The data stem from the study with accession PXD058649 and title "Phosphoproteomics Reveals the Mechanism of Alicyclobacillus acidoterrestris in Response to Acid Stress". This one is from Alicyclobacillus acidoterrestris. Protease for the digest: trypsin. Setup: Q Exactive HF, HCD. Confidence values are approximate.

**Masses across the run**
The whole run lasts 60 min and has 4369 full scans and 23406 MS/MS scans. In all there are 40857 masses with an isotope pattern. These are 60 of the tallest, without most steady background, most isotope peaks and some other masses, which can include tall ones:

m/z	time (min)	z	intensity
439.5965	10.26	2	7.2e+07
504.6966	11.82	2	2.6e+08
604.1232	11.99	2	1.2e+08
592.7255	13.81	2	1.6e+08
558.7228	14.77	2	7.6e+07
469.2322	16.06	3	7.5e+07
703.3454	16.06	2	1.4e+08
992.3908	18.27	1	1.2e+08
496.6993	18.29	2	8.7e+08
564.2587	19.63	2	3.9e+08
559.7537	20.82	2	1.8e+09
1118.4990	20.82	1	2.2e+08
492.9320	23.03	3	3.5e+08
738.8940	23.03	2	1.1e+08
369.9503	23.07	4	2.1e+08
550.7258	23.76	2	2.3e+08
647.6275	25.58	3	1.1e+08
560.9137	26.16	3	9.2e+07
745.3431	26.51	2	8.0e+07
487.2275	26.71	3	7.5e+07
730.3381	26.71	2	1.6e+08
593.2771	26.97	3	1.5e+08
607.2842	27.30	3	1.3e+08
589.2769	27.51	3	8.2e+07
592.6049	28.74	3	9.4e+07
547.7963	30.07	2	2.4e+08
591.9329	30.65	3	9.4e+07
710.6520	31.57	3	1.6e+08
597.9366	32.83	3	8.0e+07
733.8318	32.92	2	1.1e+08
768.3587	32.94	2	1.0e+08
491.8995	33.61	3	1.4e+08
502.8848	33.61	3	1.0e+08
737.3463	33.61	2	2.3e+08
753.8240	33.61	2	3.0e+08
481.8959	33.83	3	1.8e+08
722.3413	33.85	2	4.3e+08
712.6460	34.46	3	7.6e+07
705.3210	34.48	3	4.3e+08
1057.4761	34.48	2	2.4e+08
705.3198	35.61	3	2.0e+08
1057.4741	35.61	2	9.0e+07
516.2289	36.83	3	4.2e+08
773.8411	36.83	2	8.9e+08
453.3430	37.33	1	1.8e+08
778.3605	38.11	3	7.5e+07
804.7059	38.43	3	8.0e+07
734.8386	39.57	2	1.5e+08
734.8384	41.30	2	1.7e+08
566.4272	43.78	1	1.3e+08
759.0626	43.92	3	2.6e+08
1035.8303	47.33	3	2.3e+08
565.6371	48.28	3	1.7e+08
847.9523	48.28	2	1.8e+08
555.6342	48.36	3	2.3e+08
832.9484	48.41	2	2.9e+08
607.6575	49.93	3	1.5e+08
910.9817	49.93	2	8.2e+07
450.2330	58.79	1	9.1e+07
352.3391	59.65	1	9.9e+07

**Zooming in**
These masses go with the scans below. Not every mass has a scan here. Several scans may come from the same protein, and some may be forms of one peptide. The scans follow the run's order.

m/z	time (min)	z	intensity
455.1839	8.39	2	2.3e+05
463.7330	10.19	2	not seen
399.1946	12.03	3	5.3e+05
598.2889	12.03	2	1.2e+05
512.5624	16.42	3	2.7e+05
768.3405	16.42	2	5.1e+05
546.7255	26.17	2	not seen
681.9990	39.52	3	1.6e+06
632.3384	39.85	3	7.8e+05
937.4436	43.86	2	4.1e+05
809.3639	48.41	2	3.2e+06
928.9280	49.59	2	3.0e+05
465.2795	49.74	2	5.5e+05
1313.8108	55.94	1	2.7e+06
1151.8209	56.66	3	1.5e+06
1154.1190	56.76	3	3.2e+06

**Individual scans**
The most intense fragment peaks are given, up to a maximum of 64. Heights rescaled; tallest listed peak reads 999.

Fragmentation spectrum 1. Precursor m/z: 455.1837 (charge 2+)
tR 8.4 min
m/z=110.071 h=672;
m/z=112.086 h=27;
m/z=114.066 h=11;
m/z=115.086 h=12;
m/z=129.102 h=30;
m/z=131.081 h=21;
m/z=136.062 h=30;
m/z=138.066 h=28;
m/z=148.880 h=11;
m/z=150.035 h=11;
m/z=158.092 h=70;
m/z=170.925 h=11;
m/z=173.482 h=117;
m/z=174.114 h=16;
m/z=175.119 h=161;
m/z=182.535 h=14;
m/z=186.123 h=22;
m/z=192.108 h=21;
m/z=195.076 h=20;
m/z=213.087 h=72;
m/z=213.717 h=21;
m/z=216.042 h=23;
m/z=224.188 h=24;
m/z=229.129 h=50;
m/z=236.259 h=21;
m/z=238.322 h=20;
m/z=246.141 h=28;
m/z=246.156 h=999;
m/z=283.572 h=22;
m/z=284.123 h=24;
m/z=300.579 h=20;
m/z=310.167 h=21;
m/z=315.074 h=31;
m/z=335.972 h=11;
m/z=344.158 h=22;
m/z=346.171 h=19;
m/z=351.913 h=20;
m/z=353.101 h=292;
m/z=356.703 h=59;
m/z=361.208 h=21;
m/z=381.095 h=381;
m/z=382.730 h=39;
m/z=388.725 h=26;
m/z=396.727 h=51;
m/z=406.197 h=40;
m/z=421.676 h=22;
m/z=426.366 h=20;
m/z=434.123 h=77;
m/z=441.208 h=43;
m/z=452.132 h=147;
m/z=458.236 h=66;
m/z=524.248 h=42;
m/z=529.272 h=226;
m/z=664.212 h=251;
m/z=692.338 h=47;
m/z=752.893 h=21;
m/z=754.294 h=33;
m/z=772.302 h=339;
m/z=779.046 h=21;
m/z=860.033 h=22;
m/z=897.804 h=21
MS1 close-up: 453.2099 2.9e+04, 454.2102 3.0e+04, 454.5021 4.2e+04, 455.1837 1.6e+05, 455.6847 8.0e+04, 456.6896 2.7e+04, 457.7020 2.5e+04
Peak annotations:
175.12 y(1)
246.16 y(2)
458.24 y(4)
529.27 y(5)
772.30 y(6)
381.10 b(2)
452.13 b(3)
664.21 b(5)
158.09 y(1)-NH3
229.13 y(2)-NH3
344.16 y(3)-NH3
441.21 y(4)-NH3
754.29 y(6)-H2O
434.12 b(3)-H2O
353.10 a(2)
406.20 precursor-H3PO4(2+)
213.09 int(PD)
284.12 int(APD)
315.07 int(Y(+79.97)A)
110.07 imm H
112.09 imm R-NH3
216.04 imm Y(ph)
Top candidate: HY(+79.97)APDAR
Match confidence: 0.99
Other candidates: none
Protein: Threonylcarbamoyl-AMP synthase (K1I37_02780, T0D715)

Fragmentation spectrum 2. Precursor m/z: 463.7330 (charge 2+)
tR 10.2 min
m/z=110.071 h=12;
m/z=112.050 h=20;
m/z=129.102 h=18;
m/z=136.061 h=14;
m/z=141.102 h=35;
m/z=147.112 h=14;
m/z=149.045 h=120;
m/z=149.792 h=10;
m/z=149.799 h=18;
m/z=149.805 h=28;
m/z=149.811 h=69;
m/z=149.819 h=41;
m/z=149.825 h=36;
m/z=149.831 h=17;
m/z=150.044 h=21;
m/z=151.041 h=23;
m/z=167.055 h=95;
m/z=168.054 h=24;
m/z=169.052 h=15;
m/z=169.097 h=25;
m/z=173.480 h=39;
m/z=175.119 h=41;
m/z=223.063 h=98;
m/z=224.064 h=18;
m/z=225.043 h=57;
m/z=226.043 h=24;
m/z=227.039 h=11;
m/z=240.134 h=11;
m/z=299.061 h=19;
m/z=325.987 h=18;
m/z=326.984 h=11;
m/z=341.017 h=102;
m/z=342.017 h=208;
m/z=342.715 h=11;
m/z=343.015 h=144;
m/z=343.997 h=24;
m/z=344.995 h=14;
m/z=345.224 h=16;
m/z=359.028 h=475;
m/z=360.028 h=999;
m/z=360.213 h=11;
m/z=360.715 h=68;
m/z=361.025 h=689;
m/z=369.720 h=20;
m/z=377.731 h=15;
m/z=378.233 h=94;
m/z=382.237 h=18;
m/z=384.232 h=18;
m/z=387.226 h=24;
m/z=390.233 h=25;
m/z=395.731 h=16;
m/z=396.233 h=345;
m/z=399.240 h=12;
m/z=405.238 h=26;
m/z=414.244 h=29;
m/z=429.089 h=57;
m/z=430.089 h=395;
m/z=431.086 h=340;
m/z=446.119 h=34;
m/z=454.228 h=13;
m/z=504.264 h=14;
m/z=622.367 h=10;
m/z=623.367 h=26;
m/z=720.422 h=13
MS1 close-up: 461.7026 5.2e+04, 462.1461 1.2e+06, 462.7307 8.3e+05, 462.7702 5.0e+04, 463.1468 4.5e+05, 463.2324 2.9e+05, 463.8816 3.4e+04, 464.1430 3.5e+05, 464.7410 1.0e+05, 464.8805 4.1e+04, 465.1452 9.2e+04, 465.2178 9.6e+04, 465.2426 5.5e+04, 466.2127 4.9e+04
Peak annotations: none made
Top candidate: unassigned

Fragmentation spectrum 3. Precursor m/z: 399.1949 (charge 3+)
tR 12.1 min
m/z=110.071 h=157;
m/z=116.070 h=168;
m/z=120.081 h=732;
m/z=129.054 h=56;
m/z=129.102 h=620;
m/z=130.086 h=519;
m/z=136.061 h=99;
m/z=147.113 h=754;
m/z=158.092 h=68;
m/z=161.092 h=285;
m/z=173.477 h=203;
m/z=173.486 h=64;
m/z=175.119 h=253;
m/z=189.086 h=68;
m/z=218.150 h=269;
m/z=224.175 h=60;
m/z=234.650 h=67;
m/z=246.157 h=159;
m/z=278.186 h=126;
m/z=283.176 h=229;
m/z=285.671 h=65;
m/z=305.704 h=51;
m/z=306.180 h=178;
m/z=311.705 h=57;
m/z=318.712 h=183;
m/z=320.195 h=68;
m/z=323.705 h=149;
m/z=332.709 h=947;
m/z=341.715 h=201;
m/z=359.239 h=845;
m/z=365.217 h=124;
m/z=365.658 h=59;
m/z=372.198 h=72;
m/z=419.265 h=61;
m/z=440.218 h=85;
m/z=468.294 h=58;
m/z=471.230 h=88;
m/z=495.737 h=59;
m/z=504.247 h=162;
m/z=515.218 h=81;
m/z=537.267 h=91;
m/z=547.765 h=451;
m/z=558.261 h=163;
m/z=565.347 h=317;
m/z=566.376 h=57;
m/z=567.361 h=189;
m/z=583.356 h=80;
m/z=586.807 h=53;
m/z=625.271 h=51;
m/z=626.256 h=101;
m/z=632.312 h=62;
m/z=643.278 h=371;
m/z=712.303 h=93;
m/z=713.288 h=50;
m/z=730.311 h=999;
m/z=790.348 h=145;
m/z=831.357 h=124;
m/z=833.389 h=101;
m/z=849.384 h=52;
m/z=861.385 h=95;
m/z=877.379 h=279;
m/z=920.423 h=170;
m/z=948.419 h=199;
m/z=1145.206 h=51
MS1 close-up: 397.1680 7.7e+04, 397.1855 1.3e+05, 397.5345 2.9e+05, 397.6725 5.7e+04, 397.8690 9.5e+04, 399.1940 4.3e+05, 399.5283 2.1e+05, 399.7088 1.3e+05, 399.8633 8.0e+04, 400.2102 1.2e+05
Peak annotations:
147.11 y(1)
218.15 y(2)
365.22 y(3)
537.27 y(5)
440.22 y(8)(2+)
504.25 y(9)(2+)
547.77 y(10)(2+)
189.09 b(2)
831.36 b(8)
129.10 y(1)-H2O
130.09 y(1)-NH3
495.74 y(9)-NH3(2+)
161.09 a(2)
372.20 int(SQR)
471.23 int(QRAD)
120.08 imm F
Top candidate: TSQRADGDFAK
Match confidence: 0.99
Other candidates: none
Protein: GTP pyrophosphokinase (K1I37_16015, T0CIY6)

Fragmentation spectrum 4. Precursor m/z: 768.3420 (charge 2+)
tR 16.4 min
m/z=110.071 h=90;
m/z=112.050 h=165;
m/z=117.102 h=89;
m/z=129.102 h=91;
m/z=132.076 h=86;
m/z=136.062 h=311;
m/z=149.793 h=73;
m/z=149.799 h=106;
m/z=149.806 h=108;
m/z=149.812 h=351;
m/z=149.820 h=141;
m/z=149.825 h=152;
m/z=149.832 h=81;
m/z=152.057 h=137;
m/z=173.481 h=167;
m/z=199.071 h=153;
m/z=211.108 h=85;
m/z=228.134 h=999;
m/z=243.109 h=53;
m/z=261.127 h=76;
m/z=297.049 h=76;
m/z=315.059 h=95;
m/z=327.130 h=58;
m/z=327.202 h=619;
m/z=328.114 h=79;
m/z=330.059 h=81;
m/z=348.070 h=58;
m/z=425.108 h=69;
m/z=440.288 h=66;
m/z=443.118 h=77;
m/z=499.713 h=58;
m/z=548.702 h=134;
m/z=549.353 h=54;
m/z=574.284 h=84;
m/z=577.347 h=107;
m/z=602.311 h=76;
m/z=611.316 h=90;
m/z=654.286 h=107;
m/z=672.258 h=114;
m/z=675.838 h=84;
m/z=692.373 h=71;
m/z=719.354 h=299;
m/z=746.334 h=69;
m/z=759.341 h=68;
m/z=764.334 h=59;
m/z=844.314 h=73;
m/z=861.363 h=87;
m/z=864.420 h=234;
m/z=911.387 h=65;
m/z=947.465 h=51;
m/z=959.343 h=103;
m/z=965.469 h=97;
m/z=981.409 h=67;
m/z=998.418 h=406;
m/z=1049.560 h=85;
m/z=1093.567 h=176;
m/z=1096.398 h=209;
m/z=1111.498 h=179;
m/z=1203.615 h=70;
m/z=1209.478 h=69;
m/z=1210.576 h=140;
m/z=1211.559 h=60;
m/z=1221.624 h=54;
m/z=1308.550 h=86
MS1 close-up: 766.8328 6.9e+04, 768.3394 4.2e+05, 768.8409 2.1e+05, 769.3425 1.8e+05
Peak annotations:
315.06 y(2)
443.12 y(3)
672.26 y(5)
844.31 y(7)
959.34 y(8)
1096.40 y(9)
548.70 y(9)(2+)
1209.48 y(10)
1308.55 y(11)
228.13 b(2)
327.20 b(3)
440.29 b(4)
577.35 b(5)
692.37 b(6)
864.42 b(8)
965.47 b(9)
1093.57 b(10)
1221.62 b(11)
611.32 b(11)(2+)
675.84 b(12)(2+)
297.05 y(2)-H2O
425.11 y(3)-H2O
574.28 y(5)-H3PO4
746.33 y(7)-H3PO4
861.36 y(8)-H3PO4
998.42 y(9)-H3PO4
499.71 y(9)-H3PO4(2+)
1111.50 y(10)-H3PO4
1210.58 y(11)-H3PO4
211.11 b(2)-NH3
947.47 b(9)-H2O
1203.62 b(11)-H2O
602.31 b(11)-H2O(2+)
549.35 a(5)
719.35 precursor-H3PO4(2+)
759.34 precursor-H2O(2+)
110.07 imm H
Top candidate: VQVIHDGDTKQES(+79.97)
Match confidence: 0.99
Other candidates: none
Protein: YwbE family protein (K1I37_20005, T0BRP7)

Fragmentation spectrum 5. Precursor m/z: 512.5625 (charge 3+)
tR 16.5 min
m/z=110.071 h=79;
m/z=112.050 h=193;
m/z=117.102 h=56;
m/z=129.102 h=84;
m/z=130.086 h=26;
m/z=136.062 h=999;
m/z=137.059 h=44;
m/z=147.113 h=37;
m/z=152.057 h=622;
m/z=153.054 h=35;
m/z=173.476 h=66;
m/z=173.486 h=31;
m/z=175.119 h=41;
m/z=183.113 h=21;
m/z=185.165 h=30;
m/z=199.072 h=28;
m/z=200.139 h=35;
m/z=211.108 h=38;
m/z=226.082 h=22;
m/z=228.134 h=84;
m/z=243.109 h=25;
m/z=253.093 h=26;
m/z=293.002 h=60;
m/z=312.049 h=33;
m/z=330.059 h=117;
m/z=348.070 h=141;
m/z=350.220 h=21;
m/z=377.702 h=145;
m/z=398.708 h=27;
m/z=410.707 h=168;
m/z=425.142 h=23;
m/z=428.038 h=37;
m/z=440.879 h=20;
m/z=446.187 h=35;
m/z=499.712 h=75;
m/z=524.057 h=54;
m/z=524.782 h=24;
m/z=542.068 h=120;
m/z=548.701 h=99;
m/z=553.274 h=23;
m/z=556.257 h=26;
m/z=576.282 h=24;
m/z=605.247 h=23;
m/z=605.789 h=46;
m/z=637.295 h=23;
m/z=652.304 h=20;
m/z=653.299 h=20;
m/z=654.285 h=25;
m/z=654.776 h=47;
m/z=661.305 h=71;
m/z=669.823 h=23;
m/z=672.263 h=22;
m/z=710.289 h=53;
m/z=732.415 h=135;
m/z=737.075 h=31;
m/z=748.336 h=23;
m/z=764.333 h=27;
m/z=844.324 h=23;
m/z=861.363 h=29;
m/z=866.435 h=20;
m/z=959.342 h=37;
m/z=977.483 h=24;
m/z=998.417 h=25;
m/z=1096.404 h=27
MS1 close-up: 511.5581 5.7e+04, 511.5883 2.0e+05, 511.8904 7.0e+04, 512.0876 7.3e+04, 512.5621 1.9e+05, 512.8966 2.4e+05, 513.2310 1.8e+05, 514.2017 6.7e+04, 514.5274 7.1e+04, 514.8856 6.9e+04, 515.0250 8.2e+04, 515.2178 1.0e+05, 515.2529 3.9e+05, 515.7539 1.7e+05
The same neutral mass as scan 4, in a different charge state and at about the same time. Shared peaks include scan 4's b(2), y(5), y(7), y(8), y(9) and y(9)(2+).
Peak annotations:
672.26 y(5)
844.32 y(7)
959.34 y(8)
1096.40 y(9)
548.70 y(9)(2+)
605.25 y(10)(2+)
654.78 y(11)(2+)
228.13 b(2)
861.36 y(8)-H3PO4
998.42 y(9)-H3PO4
499.71 y(9)-H3PO4(2+)
556.26 y(10)-H3PO4(2+)
605.79 y(11)-H3PO4(2+)
669.82 y(12)-H3PO4(2+)
710.29 y(12)-NH3(2+)
211.11 b(2)-NH3
200.14 a(2)
110.07 imm H
Top candidate: VQVIHDGDTKQES(+79.97)
Match confidence: 0.65
Other candidates: VQVIHDGDT(+79.97)KQES, 0.35
Positional isomers that this scan does not fully resolve.
Protein: YwbE family protein (K1I37_20005, T0BRP7)

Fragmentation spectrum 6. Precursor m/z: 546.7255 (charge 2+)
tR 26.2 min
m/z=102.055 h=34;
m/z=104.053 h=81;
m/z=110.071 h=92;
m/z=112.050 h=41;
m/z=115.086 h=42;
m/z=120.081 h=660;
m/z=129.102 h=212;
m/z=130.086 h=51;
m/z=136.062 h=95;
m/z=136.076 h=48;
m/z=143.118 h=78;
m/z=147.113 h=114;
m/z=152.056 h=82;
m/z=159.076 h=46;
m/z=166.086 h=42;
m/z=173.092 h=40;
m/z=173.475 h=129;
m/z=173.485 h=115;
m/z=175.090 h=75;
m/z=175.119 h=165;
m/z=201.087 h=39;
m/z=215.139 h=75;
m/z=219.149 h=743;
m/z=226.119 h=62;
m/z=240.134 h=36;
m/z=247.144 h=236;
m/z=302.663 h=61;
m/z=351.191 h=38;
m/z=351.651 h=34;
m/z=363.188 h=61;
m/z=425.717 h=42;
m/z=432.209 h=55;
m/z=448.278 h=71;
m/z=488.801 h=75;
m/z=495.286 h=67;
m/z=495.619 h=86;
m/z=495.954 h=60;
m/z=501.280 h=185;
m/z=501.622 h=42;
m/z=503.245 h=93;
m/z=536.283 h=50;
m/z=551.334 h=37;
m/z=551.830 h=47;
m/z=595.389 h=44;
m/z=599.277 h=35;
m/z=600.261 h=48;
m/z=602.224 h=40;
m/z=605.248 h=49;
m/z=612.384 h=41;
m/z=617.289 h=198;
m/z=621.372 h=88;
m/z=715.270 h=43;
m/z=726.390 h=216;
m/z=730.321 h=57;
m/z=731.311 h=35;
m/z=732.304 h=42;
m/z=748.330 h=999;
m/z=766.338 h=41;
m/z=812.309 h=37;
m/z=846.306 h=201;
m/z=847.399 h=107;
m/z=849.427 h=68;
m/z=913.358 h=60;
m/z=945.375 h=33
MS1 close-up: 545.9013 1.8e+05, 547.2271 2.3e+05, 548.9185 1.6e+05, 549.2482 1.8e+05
Peak annotations:
147.11 y(1)
363.19 y(3)
715.27 y(6)
846.31 y(7)
945.38 y(8)
247.14 b(2)
129.10 y(1)-H2O
130.09 y(1)-NH3
432.21 y(4)-H3PO4
503.25 y(5)-H3PO4
617.29 y(6)-H3PO4
748.33 y(7)-H3PO4
847.40 y(8)-H3PO4
219.15 a(2)
102.06 imm E
104.05 imm M
120.08 imm F
Top candidate: FVMNAS(+79.97)SEK
Match confidence: 0.95
Other candidates: none
Protein: Thioredoxin reductase (trxB, T0D1F2)

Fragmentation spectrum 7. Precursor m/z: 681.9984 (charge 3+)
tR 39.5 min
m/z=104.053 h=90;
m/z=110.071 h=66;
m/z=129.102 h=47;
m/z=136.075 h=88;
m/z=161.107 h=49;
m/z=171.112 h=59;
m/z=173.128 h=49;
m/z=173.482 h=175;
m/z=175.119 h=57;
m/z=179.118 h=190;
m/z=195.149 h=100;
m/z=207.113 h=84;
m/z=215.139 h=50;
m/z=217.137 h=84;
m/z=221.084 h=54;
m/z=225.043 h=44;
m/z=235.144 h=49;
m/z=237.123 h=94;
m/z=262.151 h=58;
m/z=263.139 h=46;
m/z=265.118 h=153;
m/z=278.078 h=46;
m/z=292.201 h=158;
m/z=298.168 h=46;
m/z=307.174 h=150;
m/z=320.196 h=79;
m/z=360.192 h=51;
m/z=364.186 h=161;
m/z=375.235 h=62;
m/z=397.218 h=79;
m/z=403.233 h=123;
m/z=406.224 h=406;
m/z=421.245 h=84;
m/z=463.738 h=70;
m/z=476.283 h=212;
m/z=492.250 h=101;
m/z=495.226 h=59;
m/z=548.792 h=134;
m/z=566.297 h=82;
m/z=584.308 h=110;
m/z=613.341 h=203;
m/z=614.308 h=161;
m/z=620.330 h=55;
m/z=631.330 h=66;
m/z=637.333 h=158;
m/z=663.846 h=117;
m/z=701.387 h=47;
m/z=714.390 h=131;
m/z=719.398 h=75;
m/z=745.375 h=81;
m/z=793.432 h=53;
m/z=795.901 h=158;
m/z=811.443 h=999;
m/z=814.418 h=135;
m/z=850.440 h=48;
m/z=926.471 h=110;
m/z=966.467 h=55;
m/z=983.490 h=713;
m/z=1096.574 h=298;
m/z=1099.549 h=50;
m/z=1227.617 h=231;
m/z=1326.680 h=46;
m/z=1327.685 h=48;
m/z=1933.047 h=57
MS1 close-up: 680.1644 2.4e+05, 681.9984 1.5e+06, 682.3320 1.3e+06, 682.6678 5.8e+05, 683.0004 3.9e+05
Peak annotations: none made
Top candidate: no reliable match

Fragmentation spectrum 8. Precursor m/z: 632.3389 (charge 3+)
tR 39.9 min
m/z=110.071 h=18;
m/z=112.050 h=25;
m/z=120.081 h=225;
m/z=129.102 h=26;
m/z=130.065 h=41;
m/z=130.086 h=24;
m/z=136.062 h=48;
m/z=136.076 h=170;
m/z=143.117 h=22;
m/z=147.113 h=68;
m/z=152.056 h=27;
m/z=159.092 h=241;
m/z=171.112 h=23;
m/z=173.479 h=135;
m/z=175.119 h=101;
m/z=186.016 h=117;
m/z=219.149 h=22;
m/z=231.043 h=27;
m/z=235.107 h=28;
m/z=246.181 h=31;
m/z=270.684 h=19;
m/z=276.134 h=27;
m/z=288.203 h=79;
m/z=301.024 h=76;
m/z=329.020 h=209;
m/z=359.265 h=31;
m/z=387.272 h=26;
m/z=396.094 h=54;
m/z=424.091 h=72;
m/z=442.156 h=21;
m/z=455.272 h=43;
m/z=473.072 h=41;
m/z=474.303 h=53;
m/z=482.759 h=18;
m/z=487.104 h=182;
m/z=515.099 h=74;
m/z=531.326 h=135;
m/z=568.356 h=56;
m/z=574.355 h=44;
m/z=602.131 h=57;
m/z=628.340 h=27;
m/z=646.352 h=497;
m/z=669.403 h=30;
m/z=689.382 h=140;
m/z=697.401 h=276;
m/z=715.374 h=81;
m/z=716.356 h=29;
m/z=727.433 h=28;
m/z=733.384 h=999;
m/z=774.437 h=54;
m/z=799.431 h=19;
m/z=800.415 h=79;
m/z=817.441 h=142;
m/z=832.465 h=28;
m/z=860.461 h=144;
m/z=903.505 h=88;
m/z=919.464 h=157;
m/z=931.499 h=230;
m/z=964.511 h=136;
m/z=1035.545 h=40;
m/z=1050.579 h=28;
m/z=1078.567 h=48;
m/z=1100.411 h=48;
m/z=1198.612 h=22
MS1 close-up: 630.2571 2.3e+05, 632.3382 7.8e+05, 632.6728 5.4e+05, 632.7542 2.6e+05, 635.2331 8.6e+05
Peak annotations:
147.11 y(1)
246.18 y(2)
359.27 y(3)
574.36 y(5)
689.38 y(6)
817.44 y(7)
964.51 y(8)
482.76 y(8)(2+)
1035.55 y(9)
1198.61 y(10)
455.27 b(4)
568.36 b(5)
697.40 b(6)
860.46 b(7)
931.50 b(8)
1078.57 b(9)
129.10 y(1)-H2O
130.09 y(1)-NH3
799.43 y(7)-H2O
800.42 y(7)-NH3
120.08 b(2)-NH3(2+)
669.40 a(6)
832.47 a(7)
903.51 a(8)
1050.58 a(9)
136.08 imm Y
Top candidate: VRQAIEYAFQDSQIVK
Match confidence: 0.99
Other candidates: none
Protein: ABC transporter substrate-binding protein (K1I37_19375, A0A9E7CQY1)

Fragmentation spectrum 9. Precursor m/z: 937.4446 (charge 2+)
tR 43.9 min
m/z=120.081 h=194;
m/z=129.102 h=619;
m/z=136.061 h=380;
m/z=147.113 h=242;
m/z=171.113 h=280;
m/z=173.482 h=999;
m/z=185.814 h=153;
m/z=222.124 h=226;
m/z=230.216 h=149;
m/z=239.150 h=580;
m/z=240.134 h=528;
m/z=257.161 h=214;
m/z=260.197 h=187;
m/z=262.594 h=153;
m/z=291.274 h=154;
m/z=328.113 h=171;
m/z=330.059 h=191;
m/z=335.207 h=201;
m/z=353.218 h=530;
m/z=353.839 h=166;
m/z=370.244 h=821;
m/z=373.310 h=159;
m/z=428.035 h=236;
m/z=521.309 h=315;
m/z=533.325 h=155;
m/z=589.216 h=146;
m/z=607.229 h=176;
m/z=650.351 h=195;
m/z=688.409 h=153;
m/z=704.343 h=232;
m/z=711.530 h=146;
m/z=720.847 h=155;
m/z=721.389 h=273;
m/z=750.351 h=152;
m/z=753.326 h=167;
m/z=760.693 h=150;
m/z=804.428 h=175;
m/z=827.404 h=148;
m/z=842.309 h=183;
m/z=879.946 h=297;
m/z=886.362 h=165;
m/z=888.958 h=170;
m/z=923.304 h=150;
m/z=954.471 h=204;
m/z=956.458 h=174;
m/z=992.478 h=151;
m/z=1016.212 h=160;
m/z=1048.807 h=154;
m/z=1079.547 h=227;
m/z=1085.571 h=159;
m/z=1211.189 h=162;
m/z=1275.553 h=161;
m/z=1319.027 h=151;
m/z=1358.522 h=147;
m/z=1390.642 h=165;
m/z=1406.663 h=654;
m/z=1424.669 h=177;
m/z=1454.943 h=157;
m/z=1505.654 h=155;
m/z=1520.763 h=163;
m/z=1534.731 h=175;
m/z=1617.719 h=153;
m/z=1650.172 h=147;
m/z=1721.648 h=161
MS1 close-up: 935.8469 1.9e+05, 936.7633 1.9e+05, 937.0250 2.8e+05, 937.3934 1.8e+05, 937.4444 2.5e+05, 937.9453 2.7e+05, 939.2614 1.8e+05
Peak annotations:
147.11 y(1)
260.20 y(2)
521.31 y(4)
650.35 y(5)
721.39 y(6)
1617.72 y(13)
257.16 b(2)
370.24 b(3)
129.10 y(1)-H2O
804.43 y(7)-H3PO4
1079.55 y(9)-H3PO4
1406.66 y(12)-H3PO4
239.15 b(2)-H2O
240.13 b(2)-NH3
353.22 b(3)-NH3
954.47 b(8)-H2O
328.11 int(PDD)
120.08 imm F
Top candidate: QKLPDDFQT(+79.97)AEFNLK
Match confidence: 0.90
Other candidates: none
Protein: Acetyl-coenzyme A carboxylase carboxyl transferase subunit beta (accD, T0C4J9)

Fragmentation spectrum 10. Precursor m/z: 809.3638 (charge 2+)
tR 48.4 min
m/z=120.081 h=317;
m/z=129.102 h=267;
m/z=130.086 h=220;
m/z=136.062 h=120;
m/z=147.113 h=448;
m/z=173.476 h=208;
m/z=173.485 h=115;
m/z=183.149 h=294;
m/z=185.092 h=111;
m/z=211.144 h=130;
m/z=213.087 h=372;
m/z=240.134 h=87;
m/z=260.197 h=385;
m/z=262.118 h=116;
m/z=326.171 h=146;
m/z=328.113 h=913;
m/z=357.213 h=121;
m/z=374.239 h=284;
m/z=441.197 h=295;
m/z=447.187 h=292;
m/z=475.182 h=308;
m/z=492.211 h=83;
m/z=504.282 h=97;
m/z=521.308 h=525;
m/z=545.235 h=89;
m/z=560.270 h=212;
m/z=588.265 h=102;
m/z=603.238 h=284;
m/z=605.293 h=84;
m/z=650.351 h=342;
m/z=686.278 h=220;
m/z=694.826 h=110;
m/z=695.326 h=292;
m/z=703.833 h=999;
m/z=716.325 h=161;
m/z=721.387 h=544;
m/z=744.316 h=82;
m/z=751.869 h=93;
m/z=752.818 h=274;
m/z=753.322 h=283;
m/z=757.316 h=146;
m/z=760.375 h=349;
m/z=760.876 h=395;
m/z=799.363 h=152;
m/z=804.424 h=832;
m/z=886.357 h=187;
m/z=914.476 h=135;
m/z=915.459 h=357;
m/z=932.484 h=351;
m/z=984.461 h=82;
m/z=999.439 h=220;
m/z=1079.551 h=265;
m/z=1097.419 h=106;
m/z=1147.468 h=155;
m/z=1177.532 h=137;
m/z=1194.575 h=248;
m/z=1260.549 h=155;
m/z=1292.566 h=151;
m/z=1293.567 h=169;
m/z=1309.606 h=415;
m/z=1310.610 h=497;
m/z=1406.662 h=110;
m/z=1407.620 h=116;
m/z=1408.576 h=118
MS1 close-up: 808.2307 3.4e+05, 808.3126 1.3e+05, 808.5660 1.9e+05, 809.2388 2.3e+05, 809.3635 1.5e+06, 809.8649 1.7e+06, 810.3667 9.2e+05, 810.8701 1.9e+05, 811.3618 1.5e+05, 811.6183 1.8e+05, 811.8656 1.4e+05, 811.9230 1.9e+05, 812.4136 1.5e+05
Relative to scan 9, the neutral mass is about 256.16 Da lighter. The peaks in common include that scan's y(1), y(2), y(4), y(5) and y(6).
Peak annotations:
147.11 y(1)
260.20 y(2)
374.24 y(3)
521.31 y(4)
650.35 y(5)
721.39 y(6)
1177.53 y(9)
1292.57 y(10)
752.82 y(12)(2+)
211.14 b(2)
326.17 b(3)
441.20 b(4)
588.27 b(5)
716.33 b(6)
1097.42 b(9)
129.10 y(1)-H2O
130.09 y(1)-NH3
357.21 y(3)-NH3
504.28 y(4)-NH3
804.42 y(7)-H3PO4
932.48 y(8)-H3PO4
1079.55 y(9)-H3PO4
1194.58 y(10)-H3PO4
1309.61 y(11)-H3PO4
1406.66 y(12)-H3PO4
703.83 y(12)-H3PO4(2+)
799.36 b(7)-H3PO4
999.44 b(9)-H3PO4
1260.55 b(11)-H3PO4
183.15 a(2)
560.27 a(5)
760.38 precursor-H3PO4(2+)
185.09 int(PD-CO)
213.09 int(PD)
262.12 int(FN)
328.11 int(PDD)
475.18 int(PDDF)
603.24 int(PDDFQ)
120.08 imm F
753.32 y(12)(2+) iso1
760.88 precursor-H3PO4(2+) iso1
1293.57 y(10) iso1
1310.61 y(11)-H3PO4 iso1
Top candidate: LPDDFQT(+79.97)AEFNLK
Match confidence: 0.99
Other candidates: none
Protein: Acetyl-coenzyme A carboxylase carboxyl transferase subunit beta (accD, T0C4J9)

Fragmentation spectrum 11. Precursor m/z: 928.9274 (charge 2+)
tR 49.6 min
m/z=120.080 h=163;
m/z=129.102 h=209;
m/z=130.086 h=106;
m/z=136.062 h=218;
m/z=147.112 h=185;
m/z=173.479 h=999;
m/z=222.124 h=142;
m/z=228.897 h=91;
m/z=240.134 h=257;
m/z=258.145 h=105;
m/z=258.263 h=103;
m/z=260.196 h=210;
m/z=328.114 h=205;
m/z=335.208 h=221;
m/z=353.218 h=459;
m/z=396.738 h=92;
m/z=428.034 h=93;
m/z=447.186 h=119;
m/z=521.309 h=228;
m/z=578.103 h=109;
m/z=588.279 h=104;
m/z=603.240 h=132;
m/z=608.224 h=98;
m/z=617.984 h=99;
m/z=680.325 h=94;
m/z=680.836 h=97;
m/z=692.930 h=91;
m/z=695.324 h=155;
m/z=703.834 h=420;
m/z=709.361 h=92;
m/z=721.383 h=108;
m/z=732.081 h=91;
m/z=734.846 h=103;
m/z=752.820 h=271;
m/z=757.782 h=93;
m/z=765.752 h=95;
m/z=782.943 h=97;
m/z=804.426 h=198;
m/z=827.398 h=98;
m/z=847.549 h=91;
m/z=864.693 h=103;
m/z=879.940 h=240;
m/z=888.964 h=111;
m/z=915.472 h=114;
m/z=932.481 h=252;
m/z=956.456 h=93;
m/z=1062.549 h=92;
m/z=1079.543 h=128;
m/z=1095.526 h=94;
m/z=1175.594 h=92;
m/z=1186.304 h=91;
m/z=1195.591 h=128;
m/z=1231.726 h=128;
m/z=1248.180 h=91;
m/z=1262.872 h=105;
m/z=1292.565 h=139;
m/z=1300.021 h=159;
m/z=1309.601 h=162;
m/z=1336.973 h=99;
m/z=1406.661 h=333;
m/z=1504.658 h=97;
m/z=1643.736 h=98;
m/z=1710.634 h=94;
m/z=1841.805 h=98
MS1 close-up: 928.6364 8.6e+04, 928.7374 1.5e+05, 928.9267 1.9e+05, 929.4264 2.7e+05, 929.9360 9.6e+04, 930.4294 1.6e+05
Compared with scan 9, this peptide measures about 17.03 Da lighter. Shared peaks include scan 9's y(1), y(2), y(4) and y(6). Shifted by that mass: scan 9's b(2) to 240.13, b(3) to 353.22.
Peak annotations:
147.11 y(1)
260.20 y(2)
521.31 y(4)
721.38 y(6)
1292.57 y(10)
752.82 y(12)(2+)
240.13 b(2)
353.22 b(3)
680.33 b(6)
827.40 b(7)
129.10 y(1)-H2O
130.09 y(1)-NH3
804.43 y(7)-H3PO4
932.48 y(8)-H3PO4
1079.54 y(9)-H3PO4
1309.60 y(11)-H3PO4
1406.66 y(12)-H3PO4
703.83 y(12)-H3PO4(2+)
222.12 b(2)-H2O
335.21 b(3)-H2O
879.94 precursor-H3PO4(2+)
328.11 int(PDD)
603.24 int(PDDFQ)
120.08 imm F
Top candidate: (-17.03)-QKLPDDFQT(+79.97)AEFNLK
Match confidence: 0.99
Other candidates: none
Protein: Acetyl-coenzyme A carboxylase carboxyl transferase subunit beta (accD, T0C4J9)

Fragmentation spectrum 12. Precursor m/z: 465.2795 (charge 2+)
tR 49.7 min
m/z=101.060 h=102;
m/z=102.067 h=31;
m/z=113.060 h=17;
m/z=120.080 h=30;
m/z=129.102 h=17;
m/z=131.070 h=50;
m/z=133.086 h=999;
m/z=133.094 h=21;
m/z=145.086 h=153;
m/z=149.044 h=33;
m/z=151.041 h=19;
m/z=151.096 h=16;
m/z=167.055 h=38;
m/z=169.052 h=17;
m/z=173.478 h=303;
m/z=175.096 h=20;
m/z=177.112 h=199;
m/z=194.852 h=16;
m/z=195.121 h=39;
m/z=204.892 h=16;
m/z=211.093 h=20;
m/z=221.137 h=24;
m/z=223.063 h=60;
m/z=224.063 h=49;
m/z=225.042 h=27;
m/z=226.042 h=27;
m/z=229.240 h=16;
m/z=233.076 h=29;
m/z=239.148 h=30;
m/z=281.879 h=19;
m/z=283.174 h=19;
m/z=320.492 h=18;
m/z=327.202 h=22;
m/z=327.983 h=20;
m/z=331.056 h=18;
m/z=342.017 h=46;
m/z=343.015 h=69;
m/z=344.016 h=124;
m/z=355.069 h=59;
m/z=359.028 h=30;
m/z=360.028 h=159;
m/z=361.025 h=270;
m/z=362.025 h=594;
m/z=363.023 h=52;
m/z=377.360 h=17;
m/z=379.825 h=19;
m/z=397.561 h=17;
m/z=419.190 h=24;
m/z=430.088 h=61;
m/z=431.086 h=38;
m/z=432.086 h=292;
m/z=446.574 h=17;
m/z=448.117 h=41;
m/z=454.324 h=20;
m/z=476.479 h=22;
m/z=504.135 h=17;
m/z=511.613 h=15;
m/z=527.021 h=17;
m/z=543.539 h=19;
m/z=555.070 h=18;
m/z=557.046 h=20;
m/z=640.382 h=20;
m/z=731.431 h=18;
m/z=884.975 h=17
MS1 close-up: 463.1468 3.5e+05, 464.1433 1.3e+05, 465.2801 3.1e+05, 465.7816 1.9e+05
Peak annotations: none made
Top candidate: no reliable match

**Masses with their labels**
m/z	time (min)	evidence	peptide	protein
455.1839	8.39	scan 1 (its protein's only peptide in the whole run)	HY(+79.97)APDAR	Threonylcarbamoyl-AMP synthase (T0D715) (rests on one peptide)
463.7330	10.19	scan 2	unlabelled	-
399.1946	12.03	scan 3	TSQRADGDFAK	GTP pyrophosphokinase (T0CIY6)
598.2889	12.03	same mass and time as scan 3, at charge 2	TSQRADGDFAK	GTP pyrophosphokinase (T0CIY6)
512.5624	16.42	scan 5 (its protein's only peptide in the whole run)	VQVIHDGDTKQES(+79.97) (site uncertain)	YwbE family protein (T0BRP7) (rests on one peptide)
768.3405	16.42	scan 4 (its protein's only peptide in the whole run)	VQVIHDGDTKQES(+79.97)	YwbE family protein (T0BRP7) (rests on one peptide)
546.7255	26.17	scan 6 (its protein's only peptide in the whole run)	FVMNAS(+79.97)SEK	trxB (rests on one peptide)
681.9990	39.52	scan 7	unlabelled	-
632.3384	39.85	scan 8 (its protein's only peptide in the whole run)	VRQAIEYAFQDSQIVK	ABC transporter substrate-binding protein (A0A9E7CQY1) (rests on one peptide)
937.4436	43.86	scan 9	QKLPDDFQT(+79.97)AEFNLK	accD
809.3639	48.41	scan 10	LPDDFQT(+79.97)AEFNLK	accD
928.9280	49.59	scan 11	(-17.03)-QKLPDDFQT(+79.97)AEFNLK	accD
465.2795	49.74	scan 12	unlabelled	-
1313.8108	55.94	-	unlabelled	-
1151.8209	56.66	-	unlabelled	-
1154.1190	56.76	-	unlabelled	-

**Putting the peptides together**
- Scans 9, 10 and 11: 2 peptides of Acetyl-coenzyme A carboxylase carboxyl transferase subunit beta (accD, T0C4J9). These scans cover residues 251-265 of its 298 residues.